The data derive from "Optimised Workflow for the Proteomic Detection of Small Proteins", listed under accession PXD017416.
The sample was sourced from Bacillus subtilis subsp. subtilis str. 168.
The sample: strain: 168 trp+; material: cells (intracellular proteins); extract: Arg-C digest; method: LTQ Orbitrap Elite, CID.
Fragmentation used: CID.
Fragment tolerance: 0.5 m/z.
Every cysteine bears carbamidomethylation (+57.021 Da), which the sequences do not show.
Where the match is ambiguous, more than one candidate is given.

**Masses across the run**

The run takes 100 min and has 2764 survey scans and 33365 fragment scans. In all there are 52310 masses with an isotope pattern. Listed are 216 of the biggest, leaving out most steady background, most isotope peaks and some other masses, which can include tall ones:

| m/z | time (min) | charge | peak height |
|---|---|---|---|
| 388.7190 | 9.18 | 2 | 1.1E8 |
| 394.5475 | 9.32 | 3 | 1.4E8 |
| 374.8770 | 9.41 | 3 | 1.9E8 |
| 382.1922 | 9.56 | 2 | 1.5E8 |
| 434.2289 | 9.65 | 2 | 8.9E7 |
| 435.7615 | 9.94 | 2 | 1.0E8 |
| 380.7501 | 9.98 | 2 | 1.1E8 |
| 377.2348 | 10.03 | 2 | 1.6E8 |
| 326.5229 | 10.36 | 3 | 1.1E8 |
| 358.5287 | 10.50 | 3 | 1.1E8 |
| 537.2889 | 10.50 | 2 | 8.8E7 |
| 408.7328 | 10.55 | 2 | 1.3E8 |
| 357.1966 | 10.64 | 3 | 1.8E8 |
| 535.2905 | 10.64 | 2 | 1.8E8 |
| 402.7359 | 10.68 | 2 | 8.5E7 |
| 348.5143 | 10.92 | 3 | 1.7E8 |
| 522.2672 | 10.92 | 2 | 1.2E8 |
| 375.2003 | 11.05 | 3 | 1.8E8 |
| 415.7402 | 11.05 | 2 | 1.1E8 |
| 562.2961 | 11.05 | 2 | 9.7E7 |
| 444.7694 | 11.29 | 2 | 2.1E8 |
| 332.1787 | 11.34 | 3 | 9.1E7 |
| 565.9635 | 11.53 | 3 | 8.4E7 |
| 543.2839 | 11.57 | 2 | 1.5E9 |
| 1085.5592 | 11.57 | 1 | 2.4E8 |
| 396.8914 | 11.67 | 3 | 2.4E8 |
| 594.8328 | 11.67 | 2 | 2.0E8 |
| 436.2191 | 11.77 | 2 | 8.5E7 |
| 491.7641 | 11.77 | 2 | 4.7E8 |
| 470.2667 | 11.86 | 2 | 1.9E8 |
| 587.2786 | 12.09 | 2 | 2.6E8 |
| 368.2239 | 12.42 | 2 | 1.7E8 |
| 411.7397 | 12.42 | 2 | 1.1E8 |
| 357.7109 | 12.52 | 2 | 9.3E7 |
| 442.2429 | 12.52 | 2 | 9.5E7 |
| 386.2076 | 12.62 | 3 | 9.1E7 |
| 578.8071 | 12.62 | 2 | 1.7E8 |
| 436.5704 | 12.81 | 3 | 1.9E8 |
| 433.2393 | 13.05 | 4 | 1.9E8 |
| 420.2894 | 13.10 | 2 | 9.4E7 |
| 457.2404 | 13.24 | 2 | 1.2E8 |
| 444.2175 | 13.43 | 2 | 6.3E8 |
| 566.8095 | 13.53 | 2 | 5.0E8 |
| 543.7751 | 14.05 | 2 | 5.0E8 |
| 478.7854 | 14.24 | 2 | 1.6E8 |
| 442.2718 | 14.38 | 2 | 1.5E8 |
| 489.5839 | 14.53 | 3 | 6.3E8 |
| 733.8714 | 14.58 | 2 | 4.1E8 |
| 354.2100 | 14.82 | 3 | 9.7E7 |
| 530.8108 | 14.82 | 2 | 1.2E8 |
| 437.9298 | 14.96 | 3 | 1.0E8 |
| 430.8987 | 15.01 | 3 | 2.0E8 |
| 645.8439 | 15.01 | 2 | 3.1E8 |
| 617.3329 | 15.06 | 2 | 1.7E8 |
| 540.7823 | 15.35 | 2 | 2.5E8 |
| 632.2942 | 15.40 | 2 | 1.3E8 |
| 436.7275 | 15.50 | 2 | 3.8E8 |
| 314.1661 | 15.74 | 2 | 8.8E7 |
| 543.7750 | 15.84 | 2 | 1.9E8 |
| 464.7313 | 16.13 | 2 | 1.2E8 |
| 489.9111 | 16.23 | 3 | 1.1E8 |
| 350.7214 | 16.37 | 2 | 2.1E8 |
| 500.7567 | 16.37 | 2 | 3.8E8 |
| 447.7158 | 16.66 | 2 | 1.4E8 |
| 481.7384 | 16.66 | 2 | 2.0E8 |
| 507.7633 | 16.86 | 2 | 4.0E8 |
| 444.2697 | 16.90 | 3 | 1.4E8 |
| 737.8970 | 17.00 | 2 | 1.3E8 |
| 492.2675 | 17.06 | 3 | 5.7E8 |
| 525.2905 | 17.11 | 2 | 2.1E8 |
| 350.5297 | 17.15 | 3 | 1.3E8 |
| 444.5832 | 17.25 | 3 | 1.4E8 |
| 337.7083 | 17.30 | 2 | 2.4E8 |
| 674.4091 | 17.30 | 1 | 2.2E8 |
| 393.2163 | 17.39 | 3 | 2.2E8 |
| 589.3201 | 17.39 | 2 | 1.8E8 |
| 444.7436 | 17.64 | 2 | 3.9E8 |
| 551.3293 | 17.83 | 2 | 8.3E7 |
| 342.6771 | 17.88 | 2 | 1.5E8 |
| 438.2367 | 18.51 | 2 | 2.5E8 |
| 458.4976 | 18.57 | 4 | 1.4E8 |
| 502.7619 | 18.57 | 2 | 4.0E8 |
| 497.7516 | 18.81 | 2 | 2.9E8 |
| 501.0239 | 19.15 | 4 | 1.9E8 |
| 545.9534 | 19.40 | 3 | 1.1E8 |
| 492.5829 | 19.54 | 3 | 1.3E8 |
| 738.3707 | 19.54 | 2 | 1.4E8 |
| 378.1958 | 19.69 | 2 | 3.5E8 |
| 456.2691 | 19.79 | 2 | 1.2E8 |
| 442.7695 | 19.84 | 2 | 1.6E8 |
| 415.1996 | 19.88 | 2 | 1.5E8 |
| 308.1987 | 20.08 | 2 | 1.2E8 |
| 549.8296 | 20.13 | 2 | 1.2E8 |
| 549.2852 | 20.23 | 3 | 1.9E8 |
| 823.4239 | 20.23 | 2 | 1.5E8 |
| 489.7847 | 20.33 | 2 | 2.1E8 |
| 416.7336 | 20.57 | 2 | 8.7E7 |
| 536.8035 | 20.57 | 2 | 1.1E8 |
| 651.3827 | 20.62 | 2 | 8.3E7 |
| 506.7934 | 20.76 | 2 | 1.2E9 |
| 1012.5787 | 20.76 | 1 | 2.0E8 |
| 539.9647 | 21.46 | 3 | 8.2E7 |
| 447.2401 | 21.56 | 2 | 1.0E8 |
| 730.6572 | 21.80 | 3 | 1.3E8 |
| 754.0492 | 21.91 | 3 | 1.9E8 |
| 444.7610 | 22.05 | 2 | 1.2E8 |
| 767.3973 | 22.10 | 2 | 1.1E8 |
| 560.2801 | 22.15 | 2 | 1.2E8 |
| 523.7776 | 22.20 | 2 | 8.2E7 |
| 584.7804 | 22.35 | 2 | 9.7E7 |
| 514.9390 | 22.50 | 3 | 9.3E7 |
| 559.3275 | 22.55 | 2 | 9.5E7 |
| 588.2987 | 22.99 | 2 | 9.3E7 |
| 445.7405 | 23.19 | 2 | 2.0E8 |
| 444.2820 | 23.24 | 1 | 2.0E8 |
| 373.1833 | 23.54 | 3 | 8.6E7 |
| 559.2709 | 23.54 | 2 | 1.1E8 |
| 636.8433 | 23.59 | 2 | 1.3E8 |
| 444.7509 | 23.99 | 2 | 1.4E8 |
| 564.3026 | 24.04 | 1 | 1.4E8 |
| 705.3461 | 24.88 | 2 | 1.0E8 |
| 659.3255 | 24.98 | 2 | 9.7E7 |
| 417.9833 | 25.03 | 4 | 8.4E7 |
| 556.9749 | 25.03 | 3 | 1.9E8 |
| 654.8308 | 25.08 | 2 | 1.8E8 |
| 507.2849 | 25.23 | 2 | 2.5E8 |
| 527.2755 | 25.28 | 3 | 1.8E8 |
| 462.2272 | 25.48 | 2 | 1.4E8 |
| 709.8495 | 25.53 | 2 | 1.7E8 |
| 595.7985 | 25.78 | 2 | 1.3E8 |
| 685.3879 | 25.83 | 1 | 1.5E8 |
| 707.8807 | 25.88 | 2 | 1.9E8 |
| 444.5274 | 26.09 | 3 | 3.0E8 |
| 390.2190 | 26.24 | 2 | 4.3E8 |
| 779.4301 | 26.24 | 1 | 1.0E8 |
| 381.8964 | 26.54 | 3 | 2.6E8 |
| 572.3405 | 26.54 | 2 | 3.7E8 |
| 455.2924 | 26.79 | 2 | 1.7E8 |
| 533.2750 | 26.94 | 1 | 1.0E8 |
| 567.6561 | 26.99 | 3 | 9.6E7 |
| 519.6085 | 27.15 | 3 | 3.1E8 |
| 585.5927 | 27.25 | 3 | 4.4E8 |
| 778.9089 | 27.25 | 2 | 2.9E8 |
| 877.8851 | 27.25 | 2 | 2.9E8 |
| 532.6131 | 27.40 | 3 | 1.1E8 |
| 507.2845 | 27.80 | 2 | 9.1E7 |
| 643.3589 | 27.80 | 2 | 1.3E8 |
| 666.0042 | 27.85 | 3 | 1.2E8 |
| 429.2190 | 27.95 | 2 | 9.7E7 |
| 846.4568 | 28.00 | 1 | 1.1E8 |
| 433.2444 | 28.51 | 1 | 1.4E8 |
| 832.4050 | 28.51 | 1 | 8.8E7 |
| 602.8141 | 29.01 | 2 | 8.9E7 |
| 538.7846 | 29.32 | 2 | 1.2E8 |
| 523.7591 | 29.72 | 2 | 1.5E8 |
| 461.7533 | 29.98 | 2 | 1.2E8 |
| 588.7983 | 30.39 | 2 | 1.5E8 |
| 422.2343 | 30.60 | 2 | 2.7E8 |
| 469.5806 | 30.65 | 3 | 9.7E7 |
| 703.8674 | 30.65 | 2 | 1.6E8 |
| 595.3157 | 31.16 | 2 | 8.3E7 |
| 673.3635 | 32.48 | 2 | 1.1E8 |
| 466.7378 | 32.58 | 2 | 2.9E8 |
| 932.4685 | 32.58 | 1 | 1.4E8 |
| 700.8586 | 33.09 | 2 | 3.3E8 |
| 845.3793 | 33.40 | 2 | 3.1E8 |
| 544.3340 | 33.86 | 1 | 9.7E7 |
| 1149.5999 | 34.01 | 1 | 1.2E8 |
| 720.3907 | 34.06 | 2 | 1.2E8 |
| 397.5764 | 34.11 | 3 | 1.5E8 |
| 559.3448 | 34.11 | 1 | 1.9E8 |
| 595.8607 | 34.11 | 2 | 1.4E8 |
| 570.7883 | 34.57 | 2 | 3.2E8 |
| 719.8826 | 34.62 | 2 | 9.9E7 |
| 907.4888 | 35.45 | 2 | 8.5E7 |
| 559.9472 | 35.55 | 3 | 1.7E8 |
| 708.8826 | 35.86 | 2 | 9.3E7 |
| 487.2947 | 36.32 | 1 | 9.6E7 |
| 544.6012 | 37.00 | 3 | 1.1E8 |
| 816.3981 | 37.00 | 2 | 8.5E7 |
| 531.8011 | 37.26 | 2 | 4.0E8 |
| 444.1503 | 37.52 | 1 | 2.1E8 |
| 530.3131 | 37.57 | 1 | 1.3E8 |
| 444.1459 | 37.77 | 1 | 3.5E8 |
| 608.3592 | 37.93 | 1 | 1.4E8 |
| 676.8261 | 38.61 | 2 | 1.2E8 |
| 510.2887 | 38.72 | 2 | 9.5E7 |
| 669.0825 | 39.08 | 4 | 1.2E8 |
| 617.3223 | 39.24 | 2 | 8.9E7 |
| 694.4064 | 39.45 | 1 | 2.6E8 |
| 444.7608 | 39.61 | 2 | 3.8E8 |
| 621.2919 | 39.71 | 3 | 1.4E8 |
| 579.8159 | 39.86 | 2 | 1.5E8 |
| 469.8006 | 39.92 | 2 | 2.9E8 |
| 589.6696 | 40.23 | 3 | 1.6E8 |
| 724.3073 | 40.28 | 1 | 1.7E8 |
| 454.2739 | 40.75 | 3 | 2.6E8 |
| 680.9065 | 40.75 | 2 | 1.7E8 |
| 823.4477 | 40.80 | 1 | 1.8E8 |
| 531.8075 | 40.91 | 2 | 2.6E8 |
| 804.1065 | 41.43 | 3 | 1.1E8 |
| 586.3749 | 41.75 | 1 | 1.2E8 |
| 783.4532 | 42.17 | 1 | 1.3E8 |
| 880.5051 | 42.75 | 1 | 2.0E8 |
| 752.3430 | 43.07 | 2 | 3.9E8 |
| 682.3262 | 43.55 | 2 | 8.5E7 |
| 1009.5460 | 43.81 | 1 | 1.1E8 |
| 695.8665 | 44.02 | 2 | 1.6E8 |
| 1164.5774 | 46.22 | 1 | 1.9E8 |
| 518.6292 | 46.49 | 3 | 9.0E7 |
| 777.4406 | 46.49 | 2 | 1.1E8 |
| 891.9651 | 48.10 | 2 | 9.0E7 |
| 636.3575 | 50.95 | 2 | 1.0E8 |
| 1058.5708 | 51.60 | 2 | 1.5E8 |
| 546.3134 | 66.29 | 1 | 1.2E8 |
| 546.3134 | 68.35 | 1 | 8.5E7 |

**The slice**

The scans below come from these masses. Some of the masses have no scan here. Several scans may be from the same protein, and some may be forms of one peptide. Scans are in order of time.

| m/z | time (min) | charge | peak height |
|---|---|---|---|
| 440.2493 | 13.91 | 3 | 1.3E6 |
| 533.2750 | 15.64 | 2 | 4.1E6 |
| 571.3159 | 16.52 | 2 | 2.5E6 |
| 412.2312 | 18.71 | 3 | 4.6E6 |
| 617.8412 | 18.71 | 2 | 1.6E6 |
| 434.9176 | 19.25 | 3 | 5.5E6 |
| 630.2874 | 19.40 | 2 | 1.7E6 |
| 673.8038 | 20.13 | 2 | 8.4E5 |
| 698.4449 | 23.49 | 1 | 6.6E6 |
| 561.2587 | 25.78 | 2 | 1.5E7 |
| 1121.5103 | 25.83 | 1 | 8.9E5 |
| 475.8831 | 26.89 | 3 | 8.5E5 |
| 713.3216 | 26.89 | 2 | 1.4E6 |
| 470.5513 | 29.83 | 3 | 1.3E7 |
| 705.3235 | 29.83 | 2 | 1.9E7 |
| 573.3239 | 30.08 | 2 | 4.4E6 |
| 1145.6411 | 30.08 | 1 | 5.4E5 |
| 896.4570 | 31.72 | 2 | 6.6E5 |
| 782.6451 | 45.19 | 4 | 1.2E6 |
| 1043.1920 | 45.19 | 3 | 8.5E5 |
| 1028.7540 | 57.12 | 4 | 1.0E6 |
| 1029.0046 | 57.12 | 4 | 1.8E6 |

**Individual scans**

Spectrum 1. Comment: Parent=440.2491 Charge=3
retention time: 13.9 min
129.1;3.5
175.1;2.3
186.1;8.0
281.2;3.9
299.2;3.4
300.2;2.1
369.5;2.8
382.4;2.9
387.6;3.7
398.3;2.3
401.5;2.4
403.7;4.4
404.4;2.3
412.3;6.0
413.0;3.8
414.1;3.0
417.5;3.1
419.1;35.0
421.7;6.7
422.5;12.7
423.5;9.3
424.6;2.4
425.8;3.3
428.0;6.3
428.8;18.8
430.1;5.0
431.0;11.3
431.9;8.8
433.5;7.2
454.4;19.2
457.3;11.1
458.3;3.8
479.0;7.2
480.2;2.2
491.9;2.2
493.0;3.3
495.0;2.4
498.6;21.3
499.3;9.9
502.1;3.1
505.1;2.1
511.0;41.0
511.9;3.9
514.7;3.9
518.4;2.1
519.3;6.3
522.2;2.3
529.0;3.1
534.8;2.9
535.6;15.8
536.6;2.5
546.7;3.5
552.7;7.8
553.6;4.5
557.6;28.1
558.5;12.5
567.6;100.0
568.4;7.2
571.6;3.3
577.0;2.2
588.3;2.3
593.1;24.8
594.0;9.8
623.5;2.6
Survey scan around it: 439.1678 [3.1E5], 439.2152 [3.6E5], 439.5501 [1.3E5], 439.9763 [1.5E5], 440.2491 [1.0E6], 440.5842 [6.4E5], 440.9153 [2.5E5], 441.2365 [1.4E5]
Top hit: GKLLTM[Oxidation]AMPKGR
Reliability: more likely than not
Competing matches: GKLLTMAM[Oxidation]PKGR (less likely)
Positional isomers that this scan does not fully resolve.
Source protein: ATP phosphoribosyltransferase (hisG, O34520)
Matched peaks for the leading candidate:
175.1  y(1)
186.1  b(2)
299.2  b(3)
412.3  b(4)
454.4  y(8)²⁺
457.3  y(4)
458.3  y(4) M+1
511.0  y(9)²⁺
535.6  b(10)-H2O²⁺
567.6  y(10)²⁺
588.3  y(5)

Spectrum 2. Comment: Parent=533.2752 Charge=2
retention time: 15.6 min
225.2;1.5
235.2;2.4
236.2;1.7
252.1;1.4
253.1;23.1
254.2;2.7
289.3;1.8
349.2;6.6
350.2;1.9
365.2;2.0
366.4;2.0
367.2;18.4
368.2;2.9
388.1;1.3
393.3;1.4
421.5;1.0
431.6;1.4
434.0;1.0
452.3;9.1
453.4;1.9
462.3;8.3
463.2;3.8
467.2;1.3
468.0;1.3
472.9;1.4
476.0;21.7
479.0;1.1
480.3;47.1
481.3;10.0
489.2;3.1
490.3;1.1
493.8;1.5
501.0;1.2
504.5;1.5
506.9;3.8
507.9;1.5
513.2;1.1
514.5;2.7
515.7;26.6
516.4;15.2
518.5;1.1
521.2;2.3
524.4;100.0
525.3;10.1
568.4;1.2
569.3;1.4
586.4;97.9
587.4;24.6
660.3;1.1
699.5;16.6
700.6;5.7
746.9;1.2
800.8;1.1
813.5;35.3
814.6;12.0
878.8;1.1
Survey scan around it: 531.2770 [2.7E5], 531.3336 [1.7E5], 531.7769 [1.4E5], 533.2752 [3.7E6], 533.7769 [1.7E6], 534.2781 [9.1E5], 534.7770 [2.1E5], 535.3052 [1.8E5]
Top hit: DHNIPTVNR
Reliability: almost certain
Source protein: 3-isopropylmalate dehydratase large subunit (leuC, P80858)
Matched peaks:
235.2  b(2)-H2O
253.1  b(2)
349.2  b(3)-H2O
367.2  b(3)
368.2  b(3) M+1
452.3  a(4)
462.3  b(4)-H2O
476.0  y(8)²⁺
480.3  b(4)
481.3  b(4) M+1
489.2  y(4)
490.3  y(4) M+1
524.4  prec-H2O²⁺
586.4  y(5)
587.4  y(5) M+1
699.5  y(6)
700.6  y(6) M+1
813.5  y(7)
814.6  y(7) M+1

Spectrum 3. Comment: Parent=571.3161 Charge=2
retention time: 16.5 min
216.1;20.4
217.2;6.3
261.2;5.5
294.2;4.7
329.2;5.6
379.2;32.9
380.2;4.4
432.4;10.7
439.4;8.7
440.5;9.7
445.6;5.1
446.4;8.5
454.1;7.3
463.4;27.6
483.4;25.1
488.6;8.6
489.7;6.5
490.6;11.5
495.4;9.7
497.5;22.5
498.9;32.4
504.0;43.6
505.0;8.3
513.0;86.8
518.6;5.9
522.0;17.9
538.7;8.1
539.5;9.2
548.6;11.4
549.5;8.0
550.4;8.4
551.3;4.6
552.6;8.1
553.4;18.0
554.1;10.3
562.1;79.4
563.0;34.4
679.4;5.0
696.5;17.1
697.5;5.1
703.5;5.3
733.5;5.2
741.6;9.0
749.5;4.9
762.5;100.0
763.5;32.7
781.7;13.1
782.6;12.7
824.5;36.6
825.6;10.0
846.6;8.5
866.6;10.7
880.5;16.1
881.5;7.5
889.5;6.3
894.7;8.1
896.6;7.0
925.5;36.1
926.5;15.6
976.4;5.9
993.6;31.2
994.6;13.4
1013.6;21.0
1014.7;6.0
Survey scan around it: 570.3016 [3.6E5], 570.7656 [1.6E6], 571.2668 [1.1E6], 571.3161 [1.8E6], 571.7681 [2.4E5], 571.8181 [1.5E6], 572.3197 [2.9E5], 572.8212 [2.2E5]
Top hit: KFYQEKTVV
Reliability: highly likely
Source protein: 3-isopropylmalate dehydratase large subunit (leuC, P80858)
Matched peaks:
439.4  b(3)
446.4  y(4)
513.0  b(8)²⁺
550.4  b(4)-NH3
562.1  prec-H2O²⁺
679.4  b(5)-NH3
696.5  b(5)
697.5  b(5) M+1
703.5  y(6)
824.5  b(6)
825.6  b(6) M+1
866.6  y(7)
925.5  b(7)
926.5  b(7) M+1
1013.6  y(8)
1014.7  y(8) M+1

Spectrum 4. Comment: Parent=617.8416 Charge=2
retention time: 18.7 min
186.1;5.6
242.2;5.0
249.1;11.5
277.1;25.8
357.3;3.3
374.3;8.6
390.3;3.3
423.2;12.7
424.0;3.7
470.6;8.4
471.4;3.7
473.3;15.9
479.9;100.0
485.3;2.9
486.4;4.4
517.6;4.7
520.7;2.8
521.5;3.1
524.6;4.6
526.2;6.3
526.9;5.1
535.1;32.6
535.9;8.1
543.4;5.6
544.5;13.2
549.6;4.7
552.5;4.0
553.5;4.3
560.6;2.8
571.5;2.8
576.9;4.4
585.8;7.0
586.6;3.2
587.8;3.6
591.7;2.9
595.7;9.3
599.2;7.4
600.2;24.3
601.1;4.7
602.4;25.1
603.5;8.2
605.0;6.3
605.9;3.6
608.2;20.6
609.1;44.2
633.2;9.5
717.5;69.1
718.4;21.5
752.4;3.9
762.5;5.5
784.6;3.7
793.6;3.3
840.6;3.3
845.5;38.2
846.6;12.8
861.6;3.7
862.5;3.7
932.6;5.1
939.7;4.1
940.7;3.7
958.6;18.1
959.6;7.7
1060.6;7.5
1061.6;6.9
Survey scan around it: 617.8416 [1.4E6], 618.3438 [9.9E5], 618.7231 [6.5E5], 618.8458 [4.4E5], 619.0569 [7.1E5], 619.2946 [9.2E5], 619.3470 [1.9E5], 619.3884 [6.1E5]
Top hit: FEIKDEVAKR
Reliability: almost certain
Source protein: 3-isopropylmalate dehydratase large subunit (leuC, P80858)
Matched peaks:
249.1  a(2)
277.1  b(2)
357.3  y(3)-NH3
374.3  y(3)
390.3  b(3)
423.2  y(7)²⁺
473.3  y(4)
479.9  y(8)²⁺
544.5  y(9)²⁺
602.4  y(5)
603.5  y(5) M+1
609.1  prec-H2O²⁺
717.5  y(6)
718.4  y(6) M+1
762.5  b(6)
845.5  y(7)
846.6  y(7) M+1
861.6  b(7)
932.6  b(8)
958.6  y(8)
959.6  y(8) M+1
1060.6  b(9)

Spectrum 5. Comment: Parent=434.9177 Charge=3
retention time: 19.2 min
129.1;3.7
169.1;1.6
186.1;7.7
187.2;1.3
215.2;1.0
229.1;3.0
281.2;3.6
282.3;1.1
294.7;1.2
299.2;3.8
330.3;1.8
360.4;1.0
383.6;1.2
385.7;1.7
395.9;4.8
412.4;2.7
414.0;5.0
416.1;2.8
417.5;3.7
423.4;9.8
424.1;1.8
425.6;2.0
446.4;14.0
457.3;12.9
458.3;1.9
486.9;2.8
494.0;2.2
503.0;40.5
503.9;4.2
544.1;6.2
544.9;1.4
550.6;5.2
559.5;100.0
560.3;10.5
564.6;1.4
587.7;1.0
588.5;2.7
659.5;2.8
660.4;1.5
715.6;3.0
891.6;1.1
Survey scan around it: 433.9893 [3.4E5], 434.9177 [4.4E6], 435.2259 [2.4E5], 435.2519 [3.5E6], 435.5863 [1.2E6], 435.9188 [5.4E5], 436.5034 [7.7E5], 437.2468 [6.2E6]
Top hit: GKLLTMAMPKGR
Reliability: almost certain
Source protein: ATP phosphoribosyltransferase (hisG, O34520)
Matched peaks:
186.1  b(2)
229.1  y(4)²⁺
281.2  b(3)-H2O
299.2  b(3)
395.9  y(7)²⁺
412.4  b(4)
416.1  y(11)³⁺
423.4  b(8)²⁺
446.4  y(8)²⁺
457.3  y(4)
458.3  y(4) M+1
494.0  y(9)-H2O²⁺
503.0  y(9)²⁺
550.6  y(10)-H2O²⁺
559.5  y(10)²⁺
588.5  y(5)
659.5  y(6)
660.4  y(6) M+1
715.6  b(7)

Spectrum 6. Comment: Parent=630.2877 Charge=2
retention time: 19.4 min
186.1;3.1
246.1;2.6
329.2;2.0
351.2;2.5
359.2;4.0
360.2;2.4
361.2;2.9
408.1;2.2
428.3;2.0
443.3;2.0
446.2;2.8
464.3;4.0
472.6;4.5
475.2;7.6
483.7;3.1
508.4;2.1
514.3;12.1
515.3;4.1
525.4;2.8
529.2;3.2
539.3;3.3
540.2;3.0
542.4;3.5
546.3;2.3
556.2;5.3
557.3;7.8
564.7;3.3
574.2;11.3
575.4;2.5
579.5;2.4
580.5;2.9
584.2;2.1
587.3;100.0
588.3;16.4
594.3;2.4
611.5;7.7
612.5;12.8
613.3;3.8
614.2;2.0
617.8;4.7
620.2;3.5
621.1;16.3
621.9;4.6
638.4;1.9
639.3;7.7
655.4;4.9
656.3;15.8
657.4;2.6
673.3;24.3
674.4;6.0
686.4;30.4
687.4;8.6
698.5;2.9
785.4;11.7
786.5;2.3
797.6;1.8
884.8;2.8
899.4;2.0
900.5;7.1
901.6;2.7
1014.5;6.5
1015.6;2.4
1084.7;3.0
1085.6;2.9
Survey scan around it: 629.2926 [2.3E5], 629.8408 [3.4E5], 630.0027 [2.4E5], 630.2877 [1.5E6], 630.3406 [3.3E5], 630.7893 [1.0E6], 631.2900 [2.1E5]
Top hit: MNNDVVPEGER
Reliability: almost certain
Source protein: 3-isopropylmalate dehydratase large subunit (leuC, P80858)
Matched peaks:
246.1  b(2)
361.2  y(3)
475.2  b(4)
546.3  a(5)
556.2  b(5)-H2O
557.3  b(5)-NH3
574.2  b(5)
575.4  b(5) M+1
587.3  y(5)
588.3  y(5) M+1
621.1  prec-H2O²⁺
655.4  b(6)-H2O
656.3  b(6)-NH3
657.4  b(6)-NH3 M+1
673.3  b(6)
674.4  b(6) M+1
686.4  y(6)
687.4  y(6) M+1
785.4  y(7)
786.5  y(7) M+1
899.4  b(8)
900.5  y(8)
901.6  y(8) M+1
1014.5  y(9)
1015.6  y(9) M+1

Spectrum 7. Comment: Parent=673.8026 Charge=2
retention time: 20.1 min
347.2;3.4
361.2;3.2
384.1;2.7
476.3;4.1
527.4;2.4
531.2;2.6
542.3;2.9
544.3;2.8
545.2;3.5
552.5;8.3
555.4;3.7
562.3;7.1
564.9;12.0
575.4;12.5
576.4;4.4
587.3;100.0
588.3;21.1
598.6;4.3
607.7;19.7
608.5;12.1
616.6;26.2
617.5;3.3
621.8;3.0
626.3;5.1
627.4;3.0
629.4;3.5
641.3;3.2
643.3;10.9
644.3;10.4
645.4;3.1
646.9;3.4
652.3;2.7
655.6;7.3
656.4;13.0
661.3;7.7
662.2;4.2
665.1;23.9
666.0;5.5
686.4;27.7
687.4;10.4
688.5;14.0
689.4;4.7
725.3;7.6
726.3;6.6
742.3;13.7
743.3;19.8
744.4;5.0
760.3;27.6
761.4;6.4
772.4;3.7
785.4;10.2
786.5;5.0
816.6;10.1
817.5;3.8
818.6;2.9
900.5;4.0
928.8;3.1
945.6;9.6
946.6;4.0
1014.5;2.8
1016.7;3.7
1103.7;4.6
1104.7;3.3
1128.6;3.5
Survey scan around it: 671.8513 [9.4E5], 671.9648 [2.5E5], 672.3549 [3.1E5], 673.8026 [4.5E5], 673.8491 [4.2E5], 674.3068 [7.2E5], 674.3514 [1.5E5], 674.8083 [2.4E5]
Compared with scan 6, the neutral mass is about 87.03 Da heavier. Recurring here: that scan's y(3), y(5), y(6), y(7), y(8) and y(9). Shifted by that mass: that scan's b(4) to 562.3 (b(5) here), b(5) to 661.3 (b(6) here), b(6) to 760.3 (b(7) here).
Top hit: SMNNDVVPEGER
Reliability: almost certain
Source protein: 3-isopropylmalate dehydratase large subunit (leuC, P80858)
Matched peaks:
361.2  y(3)
544.3  b(5)-H2O
545.2  b(5)-NH3
562.3  b(5)
564.9  y(10)²⁺
587.3  y(5)
588.3  y(5) M+1
643.3  b(6)-H2O
661.3  b(6)
662.2  b(6) M+1
665.1  prec-H2O²⁺
686.4  y(6)
687.4  y(6) M+1
742.3  b(7)-H2O
743.3  b(7)-NH3
744.4  b(7)-NH3 M+1
760.3  b(7)
761.4  b(7) M+1
785.4  y(7)
786.5  y(7) M+1
900.5  y(8)
1014.5  y(9)
1128.6  y(10)

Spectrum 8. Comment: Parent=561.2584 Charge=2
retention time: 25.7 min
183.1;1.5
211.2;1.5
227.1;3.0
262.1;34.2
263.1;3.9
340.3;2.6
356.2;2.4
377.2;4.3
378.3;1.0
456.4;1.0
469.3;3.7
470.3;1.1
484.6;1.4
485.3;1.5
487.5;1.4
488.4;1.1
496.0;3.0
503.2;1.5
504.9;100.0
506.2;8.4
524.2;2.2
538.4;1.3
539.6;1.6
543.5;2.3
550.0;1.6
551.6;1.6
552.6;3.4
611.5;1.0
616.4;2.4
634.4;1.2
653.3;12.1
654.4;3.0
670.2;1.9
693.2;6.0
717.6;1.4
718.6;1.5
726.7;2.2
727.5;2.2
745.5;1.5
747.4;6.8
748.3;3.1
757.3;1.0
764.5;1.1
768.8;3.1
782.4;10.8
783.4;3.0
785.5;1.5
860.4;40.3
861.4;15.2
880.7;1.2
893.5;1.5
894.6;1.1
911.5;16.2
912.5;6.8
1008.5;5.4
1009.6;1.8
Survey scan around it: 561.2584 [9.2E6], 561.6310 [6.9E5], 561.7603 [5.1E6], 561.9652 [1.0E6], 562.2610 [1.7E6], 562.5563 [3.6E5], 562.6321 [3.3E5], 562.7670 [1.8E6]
Top hit: LPEEFEDSR
Reliability: almost certain
Source protein: ATP phosphoribosyltransferase (hisG, O34520)
Matched peaks:
262.1  y(2)
340.3  b(3)
377.2  y(3)
378.3  y(3) M+1
469.3  b(4)
470.3  b(4) M+1
504.9  y(8)²⁺
506.2  y(4)
616.4  b(5)
653.3  y(5)
654.4  y(5) M+1
782.4  y(6)
783.4  y(6) M+1
860.4  b(7)
861.4  b(7) M+1
911.5  y(7)
912.5  y(7) M+1
1008.5  y(8)
1009.6  y(8) M+1

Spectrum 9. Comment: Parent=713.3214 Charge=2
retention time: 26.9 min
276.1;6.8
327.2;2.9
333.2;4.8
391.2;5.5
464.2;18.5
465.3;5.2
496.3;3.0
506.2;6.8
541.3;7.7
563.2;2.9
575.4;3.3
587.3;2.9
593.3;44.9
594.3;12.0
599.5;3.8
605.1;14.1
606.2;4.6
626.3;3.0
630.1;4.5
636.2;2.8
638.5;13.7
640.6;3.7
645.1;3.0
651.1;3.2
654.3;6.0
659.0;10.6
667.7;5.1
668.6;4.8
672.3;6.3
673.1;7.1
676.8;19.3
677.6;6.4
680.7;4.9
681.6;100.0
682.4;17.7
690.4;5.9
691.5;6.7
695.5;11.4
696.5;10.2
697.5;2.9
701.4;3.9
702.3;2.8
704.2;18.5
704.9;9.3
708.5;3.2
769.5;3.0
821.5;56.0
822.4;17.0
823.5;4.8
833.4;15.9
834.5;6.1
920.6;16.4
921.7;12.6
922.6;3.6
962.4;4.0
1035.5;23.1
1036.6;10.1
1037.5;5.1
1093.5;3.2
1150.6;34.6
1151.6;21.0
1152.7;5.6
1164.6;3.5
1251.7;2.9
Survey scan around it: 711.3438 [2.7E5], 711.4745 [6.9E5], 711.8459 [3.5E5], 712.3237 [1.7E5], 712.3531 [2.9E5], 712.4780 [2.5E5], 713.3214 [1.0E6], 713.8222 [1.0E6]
Top hit: M[Oxidation]KDDVIDEMASR
Reliability: almost certain
Source protein: ATP phosphoribosyltransferase (hisG, O34520)
Matched peaks:
276.1  b(2)
333.2  y(3)
391.2  b(3)
464.2  y(4)
465.3  y(4) M+1
506.2  b(4)
575.4  y(5)-H2O
587.3  b(5)-H2O
593.3  y(5)
594.3  y(5) M+1
605.1  b(5)
606.2  b(5) M+1
701.4  b(6)-NH3
704.2  prec-H2O²⁺
708.5  y(6)
821.5  y(7)
822.4  y(7) M+1
833.4  b(7)
834.5  b(7) M+1
920.6  y(8)
962.4  b(8)
1035.5  y(9)
1036.6  y(9) M+1
1093.5  b(9)
1150.6  y(10)
1151.6  y(10) M+1
1164.6  b(10)
1251.7  b(11)

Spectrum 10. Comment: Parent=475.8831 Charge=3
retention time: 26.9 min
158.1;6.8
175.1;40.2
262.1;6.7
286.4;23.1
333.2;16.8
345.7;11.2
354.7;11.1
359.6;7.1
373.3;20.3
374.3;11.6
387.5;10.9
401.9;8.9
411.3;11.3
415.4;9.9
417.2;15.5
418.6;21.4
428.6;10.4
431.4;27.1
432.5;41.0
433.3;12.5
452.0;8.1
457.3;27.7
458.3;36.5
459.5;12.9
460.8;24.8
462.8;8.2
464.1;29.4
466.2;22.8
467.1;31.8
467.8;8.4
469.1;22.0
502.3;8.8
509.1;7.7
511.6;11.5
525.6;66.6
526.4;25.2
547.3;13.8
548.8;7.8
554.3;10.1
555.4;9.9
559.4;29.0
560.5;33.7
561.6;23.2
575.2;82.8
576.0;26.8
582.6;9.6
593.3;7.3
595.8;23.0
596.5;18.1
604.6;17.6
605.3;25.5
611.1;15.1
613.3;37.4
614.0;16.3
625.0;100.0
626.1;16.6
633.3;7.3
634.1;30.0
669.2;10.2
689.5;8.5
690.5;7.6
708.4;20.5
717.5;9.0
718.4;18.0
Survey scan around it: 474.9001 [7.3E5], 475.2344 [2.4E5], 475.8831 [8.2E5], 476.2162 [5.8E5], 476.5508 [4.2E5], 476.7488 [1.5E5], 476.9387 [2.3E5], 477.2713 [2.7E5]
The same neutral mass as scan 9, at another charge and at about the same time. The peaks in common include that scan's b(5), y(3), y(4), y(5) and y(6).
Top hit: M[Oxidation]KDDVIDEMASR
Reliability: almost certain
Source protein: ATP phosphoribosyltransferase (hisG, O34520)
Matched peaks:
158.1  y(1)-NH3
175.1  y(1)
262.1  y(2)
333.2  y(3)
354.7  y(6)²⁺
359.6  b(6)²⁺
411.3  y(7)²⁺
417.2  b(7)²⁺
460.8  y(8)²⁺
464.1  y(4)
509.1  y(9)-H2O²⁺
547.3  b(9)²⁺
593.3  y(5)
605.3  b(5)
708.4  y(6)
718.4  b(6)

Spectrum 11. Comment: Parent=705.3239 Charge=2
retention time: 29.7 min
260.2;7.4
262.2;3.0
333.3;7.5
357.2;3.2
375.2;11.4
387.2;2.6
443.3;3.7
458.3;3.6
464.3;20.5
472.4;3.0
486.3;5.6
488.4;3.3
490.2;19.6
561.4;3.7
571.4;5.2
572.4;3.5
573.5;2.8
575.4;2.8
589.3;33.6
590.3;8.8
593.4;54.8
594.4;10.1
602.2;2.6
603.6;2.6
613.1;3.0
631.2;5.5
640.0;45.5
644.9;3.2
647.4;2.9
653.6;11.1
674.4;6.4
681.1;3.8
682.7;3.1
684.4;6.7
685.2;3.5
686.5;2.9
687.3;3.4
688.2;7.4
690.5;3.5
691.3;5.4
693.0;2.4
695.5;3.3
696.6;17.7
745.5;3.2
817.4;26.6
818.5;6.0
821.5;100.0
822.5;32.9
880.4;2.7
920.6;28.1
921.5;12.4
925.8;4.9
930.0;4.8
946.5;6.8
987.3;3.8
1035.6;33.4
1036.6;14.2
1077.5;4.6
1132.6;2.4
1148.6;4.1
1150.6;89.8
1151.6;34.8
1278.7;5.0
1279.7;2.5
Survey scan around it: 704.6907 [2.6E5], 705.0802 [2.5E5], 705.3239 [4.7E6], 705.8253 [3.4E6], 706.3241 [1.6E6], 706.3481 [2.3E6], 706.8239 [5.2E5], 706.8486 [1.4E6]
Relative to scan 10, the neutral mass is about 15.99 Da lighter. The peaks in common include scan 10's y(2), y(3), y(4) and y(5). Shifted by that mass: that scan's b(5) to 589.3.
Top hit: MKDDVIDEMASR
Reliability: almost certain
Source protein: ATP phosphoribosyltransferase (hisG, O34520)
Matched peaks:
260.2  b(2)
262.2  y(2)
333.3  y(3)
357.2  b(3)-H2O
375.2  b(3)
464.3  y(4)
472.4  b(4)-H2O
490.2  b(4)
561.4  a(5)
571.4  b(5)-H2O
575.4  y(5)-H2O
589.3  b(5)
590.3  b(5) M+1
593.4  y(5)
594.4  y(5) M+1
640.0  y(11)²⁺
674.4  a(6)
684.4  b(6)-H2O
685.2  b(6)-H2O M+1
691.3  y(6)-NH3
696.6  prec-H2O²⁺
817.4  b(7)
818.5  b(7) M+1
821.5  y(7)
822.5  y(7) M+1
920.6  y(8)
921.5  y(8) M+1
946.5  b(8)
1035.6  y(9)
1036.6  y(9) M+1
1077.5  b(9)
1132.6  y(10)-H2O
1148.6  b(10)
1150.6  y(10)
1151.6  y(10) M+1
1278.7  y(11)
1279.7  y(11) M+1

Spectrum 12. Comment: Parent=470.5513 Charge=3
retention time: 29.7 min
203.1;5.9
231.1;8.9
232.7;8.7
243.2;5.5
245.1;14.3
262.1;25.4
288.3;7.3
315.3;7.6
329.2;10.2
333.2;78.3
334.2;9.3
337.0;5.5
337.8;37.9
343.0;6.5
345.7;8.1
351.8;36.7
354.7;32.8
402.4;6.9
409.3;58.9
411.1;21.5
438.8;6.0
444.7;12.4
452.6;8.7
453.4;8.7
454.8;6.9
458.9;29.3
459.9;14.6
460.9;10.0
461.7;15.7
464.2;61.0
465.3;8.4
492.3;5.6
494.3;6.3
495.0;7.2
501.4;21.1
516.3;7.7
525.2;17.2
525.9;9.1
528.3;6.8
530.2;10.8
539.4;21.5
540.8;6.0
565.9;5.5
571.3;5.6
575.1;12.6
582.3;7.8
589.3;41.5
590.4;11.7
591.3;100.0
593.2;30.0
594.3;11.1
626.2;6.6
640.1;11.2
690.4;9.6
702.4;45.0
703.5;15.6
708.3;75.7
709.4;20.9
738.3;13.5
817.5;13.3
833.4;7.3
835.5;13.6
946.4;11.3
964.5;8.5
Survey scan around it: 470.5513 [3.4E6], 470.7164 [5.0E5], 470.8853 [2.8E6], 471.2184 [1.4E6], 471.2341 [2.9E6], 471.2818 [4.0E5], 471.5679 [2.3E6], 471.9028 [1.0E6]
The same neutral mass as scan 11, at another charge and at about the same time. Shared peaks include that scan's b(5), b(7), b(8), y(2), y(3), y(4), y(5) and y(11)²⁺.
Top hit: MKDDVIDEMASR
Reliability: almost certain
Source protein: ATP phosphoribosyltransferase (hisG, O34520)
Matched peaks:
232.7  y(4)²⁺
243.2  b(2)-NH3
245.1  y(2)-NH3
262.1  y(2)
315.3  y(3)-H2O
333.2  y(3)
345.7  y(6)-H2O²⁺
351.8  b(6)²⁺
354.7  y(6)²⁺
409.3  b(7)²⁺
464.2  y(4)
465.3  y(4) M+1
539.4  b(9)²⁺
565.9  b(10)-H2O²⁺
571.3  b(5)-H2O
575.1  b(10)²⁺
589.3  b(5)
590.4  b(5) M+1
593.2  y(5)
594.3  y(5) M+1
640.1  y(11)²⁺
702.4  b(6)
703.5  b(6) M+1
708.3  y(6)
709.4  y(6) M+1
817.5  b(7)
946.4  b(8)

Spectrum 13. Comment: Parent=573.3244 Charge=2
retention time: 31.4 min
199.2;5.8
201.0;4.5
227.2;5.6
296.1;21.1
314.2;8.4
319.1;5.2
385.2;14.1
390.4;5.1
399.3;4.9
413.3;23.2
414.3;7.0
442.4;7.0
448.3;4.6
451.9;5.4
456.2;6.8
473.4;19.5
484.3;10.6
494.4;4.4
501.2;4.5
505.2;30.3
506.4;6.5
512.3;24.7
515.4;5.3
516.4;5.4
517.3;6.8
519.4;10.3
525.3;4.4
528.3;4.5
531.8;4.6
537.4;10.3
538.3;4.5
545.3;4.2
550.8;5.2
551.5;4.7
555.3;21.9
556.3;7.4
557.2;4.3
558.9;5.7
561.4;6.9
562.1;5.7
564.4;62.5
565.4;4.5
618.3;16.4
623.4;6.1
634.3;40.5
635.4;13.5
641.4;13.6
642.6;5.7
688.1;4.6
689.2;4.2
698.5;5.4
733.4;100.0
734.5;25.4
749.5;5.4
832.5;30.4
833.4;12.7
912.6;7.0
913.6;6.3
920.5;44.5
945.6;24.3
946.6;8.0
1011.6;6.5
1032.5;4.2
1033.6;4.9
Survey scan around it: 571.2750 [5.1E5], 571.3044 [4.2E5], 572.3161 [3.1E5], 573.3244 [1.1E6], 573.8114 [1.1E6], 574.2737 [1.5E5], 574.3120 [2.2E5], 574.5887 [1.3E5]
Top hit: LSLVVEGETAK
Reliability: almost certain
Source protein: ATP phosphoribosyltransferase (hisG, O34520)
Matched peaks:
296.1  b(3)-H2O
314.2  b(3)
319.1  y(3)
385.2  a(4)
413.3  b(4)
414.3  b(4) M+1
448.3  y(4)
473.4  y(9)²⁺
484.3  a(5)
494.4  b(5)-H2O
505.2  y(5)
506.4  y(5) M+1
512.3  b(5)
564.4  prec-H2O²⁺
623.4  b(6)-H2O
634.3  y(6)
635.4  y(6) M+1
641.4  b(6)
642.6  b(6) M+1
698.5  b(7)
733.4  y(7)
734.5  y(7) M+1
832.5  y(8)
833.4  y(8) M+1
945.6  y(9)
946.6  y(9) M+1
1032.5  y(10)

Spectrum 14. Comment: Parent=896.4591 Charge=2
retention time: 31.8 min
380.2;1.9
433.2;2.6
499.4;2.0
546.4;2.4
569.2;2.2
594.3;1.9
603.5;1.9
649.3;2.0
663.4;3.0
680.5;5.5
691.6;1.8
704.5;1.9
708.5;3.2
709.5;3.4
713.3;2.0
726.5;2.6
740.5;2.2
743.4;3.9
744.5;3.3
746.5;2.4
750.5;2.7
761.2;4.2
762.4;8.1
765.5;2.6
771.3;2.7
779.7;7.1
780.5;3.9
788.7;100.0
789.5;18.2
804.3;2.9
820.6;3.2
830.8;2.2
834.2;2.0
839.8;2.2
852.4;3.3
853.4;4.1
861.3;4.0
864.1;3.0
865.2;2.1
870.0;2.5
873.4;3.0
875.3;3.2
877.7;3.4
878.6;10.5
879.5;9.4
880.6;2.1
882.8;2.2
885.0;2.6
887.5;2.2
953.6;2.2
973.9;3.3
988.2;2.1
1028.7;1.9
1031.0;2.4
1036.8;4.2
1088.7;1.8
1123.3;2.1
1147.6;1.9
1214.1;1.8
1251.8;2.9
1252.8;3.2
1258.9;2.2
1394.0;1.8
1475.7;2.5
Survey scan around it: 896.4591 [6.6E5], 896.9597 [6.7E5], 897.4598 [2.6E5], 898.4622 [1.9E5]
Top hit: TDPGAVYDKSIVLDGNK
Reliability: about even
Source protein: 3-isopropylmalate dehydratase large subunit (leuC, P80858), if the peptide is right
Matched peaks:
433.2  y(4)
546.4  y(5)
740.5  y(7)-H2O
788.7  y(15)²⁺
887.5  prec-H2O²⁺
1147.6  b(11)
1251.8  y(11)

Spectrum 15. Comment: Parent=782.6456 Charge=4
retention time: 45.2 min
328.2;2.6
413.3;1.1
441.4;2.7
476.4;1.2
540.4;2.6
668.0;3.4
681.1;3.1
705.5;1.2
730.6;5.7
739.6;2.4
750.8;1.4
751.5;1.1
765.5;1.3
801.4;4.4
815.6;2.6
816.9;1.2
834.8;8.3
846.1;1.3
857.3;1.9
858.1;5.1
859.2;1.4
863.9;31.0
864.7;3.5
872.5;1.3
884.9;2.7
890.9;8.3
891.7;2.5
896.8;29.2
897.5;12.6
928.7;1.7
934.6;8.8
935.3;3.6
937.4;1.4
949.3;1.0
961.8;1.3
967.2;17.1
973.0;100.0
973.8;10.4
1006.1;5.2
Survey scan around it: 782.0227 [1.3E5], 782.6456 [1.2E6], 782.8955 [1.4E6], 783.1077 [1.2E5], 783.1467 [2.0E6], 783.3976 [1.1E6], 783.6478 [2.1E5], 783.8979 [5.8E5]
Top hit: IVDIVSTGQTLKENGLVETEHICDITSR
Reliability: almost certain
Source protein: ATP phosphoribosyltransferase (hisG, O34520)
Matched peaks:
328.2  b(3)
441.4  b(4)
540.4  b(5)
668.0  y(17)³⁺
681.1  y(11)²⁺
730.6  y(12)²⁺
815.6  y(14)²⁺
834.8  y(22)³⁺ or b(16)²⁺
863.9  y(23)³⁺
896.8  y(24)³⁺
934.6  y(25)³⁺
973.0  y(26)³⁺

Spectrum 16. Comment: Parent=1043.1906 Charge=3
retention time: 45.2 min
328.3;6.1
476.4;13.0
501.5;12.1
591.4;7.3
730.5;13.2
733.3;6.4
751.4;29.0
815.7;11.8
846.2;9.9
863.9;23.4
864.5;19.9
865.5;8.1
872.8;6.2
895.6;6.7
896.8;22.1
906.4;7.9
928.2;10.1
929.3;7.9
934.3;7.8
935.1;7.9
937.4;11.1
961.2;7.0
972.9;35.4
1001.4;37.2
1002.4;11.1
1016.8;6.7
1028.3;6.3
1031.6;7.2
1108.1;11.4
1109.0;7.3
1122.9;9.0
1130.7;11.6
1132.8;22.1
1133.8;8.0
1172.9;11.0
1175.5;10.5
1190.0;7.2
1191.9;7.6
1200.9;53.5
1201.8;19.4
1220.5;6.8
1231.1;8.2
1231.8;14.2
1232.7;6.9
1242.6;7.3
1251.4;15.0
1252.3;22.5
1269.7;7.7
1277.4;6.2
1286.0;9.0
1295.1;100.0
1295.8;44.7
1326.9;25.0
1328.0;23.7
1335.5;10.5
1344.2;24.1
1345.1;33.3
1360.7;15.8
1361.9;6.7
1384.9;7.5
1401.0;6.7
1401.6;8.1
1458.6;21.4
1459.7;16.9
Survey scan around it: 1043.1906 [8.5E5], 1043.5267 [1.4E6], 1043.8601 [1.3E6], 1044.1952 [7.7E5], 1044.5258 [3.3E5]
Same neutral mass as scan 15, in a different charge state and at about the same time. The peaks in common include scan 15's b(3), y(12)²⁺, y(14)²⁺, y(24)³⁺, y(25)³⁺ and y(26)³⁺.
Top hit: IVDIVSTGQTLKENGLVETEHICDITSR
Reliability: almost certain
Source protein: ATP phosphoribosyltransferase (hisG, O34520)
Matched peaks:
328.3  b(3)
476.4  y(4)
501.5  y(8)²⁺
591.4  y(5)
730.5  y(12)²⁺
751.4  y(6)
815.7  y(14)²⁺
864.5  y(7)
865.5  y(7) M+1
895.6  b(9)-H2O
896.8  y(24)³⁺
928.2  y(16)-H2O²⁺ or y(25)-H2O³⁺
934.3  y(25)³⁺
972.9  y(26)³⁺
1001.4  y(8) or y(17)²⁺
1108.1  y(19)²⁺
1130.7  y(9)
1132.8  b(21)²⁺
1200.9  y(21)²⁺
1251.4  y(22)²⁺
1295.1  y(23)²⁺
1326.9  b(24)²⁺
1344.2  y(24)²⁺
1360.7  y(11)
1361.9  y(11) M+1
1384.9  b(13)
1401.0  y(25)²⁺
1458.6  y(26)²⁺

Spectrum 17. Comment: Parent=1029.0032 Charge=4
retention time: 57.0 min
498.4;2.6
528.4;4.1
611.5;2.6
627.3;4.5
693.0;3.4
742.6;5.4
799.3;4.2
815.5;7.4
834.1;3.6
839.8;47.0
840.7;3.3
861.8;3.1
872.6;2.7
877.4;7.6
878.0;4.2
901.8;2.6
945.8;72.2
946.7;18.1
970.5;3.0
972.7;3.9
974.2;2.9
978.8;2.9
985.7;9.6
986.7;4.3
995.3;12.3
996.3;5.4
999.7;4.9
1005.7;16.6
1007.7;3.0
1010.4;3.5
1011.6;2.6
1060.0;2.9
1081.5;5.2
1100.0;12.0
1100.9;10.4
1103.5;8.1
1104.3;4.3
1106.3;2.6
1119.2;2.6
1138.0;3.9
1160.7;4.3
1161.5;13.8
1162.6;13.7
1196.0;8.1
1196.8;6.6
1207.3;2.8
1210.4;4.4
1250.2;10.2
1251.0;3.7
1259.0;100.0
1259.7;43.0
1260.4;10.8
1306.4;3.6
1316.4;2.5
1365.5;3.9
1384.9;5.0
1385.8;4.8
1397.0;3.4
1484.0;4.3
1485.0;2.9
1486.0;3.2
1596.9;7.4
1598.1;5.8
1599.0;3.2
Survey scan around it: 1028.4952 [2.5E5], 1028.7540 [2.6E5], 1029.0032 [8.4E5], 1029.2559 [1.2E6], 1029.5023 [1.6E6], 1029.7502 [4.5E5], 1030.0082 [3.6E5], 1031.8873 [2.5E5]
Top hit: unidentified

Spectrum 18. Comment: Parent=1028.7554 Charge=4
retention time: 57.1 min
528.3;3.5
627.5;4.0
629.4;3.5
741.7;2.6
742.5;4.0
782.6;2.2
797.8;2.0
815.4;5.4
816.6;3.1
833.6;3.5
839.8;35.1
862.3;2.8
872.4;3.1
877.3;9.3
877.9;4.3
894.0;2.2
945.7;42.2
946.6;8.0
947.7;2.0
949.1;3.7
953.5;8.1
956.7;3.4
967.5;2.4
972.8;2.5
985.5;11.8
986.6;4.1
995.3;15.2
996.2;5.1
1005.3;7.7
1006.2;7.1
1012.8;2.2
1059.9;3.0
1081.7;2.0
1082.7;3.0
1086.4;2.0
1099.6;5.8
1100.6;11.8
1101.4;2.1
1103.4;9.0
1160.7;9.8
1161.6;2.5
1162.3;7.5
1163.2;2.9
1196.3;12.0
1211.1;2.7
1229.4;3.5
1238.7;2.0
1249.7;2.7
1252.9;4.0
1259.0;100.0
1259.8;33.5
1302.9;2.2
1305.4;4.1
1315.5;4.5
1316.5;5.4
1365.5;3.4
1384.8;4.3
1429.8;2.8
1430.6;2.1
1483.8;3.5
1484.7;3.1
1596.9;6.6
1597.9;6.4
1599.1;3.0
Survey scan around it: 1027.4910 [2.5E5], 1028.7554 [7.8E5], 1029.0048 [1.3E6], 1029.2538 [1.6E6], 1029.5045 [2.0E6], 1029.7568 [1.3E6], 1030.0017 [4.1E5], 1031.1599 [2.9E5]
Top hit: ISPMVTWGINPGMVLPVDSEVPAPESFSAEDDKKEAIR
Reliability: highly likely
Source protein: 3-isopropylmalate dehydratase large subunit (leuC, P80858)
Matched peaks:
528.3  b(5)
629.4  b(6)
815.4  b(7)
839.8  y(23)³⁺
872.4  b(8)
877.3  y(24)³⁺
945.7  y(17)²⁺
967.5  b(9)-H2O
985.5  b(9)
986.6  b(9) M+1
995.3  y(18)²⁺
1099.6  b(10)
1103.4  y(9) or y(20)²⁺
1160.7  y(21)²⁺ or b(22)²⁺
1196.3  b(23)²⁺ or b(11)
1259.0  y(23)²⁺
1384.8  b(13)
1483.8  b(14)
1484.7  b(14) M+1
1596.9  b(15)
1597.9  b(15) M+1

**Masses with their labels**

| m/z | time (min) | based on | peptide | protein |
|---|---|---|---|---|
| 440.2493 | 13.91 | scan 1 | GKLLTM[Oxidation]AMPKGR (site uncertain) | hisG |
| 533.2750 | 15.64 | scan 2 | DHNIPTVNR | leuC |
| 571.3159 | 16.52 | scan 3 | KFYQEKTVV | leuC |
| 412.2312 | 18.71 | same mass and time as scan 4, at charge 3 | FEIKDEVAKR | leuC |
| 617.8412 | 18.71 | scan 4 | FEIKDEVAKR | leuC |
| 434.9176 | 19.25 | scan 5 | GKLLTMAMPKGR | hisG |
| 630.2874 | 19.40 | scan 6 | MNNDVVPEGER | leuC |
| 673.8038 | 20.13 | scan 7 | SMNNDVVPEGER | leuC |
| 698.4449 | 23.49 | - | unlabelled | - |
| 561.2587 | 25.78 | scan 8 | LPEEFEDSR | hisG |
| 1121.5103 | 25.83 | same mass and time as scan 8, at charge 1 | LPEEFEDSR | hisG |
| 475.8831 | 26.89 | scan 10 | M[Oxidation]KDDVIDEMASR | hisG |
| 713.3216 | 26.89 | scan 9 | M[Oxidation]KDDVIDEMASR | hisG |
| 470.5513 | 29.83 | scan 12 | MKDDVIDEMASR | hisG |
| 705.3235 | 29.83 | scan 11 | MKDDVIDEMASR | hisG |
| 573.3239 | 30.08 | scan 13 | LSLVVEGETAK | hisG |
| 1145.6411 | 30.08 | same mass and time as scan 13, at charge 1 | LSLVVEGETAK | hisG |
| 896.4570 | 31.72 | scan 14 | TDPGAVYDKSIVLDGNK (uncertain) | leuC, if the peptide is right |
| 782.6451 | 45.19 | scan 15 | IVDIVSTGQTLKENGLVETEHICDITSR | hisG |
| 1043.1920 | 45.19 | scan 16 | IVDIVSTGQTLKENGLVETEHICDITSR | hisG |
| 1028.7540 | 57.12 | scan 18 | ISPMVTWGINPGMVLPVDSEVPAPESFSAEDDKKEAIR | leuC |
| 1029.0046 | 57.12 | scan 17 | unlabelled | - |

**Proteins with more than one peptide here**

- Scans 1, 5, 8, 9, 10, 11, 12, 13, 15 and 16: 5 peptides of ATP phosphoribosyltransferase (hisG, O34520). These scans cover residues 2-13, 29-37, 154-181 and 191-213 of its 213 residues.
- Scans 2, 3, 4, 6, 7 and 18: 6 peptides of 3-isopropylmalate dehydratase large subunit (leuC, P80858). These scans cover residues 63-81, 284-321, 412-423 and 464-472 of its 472 residues. Scan 14 may belong here too.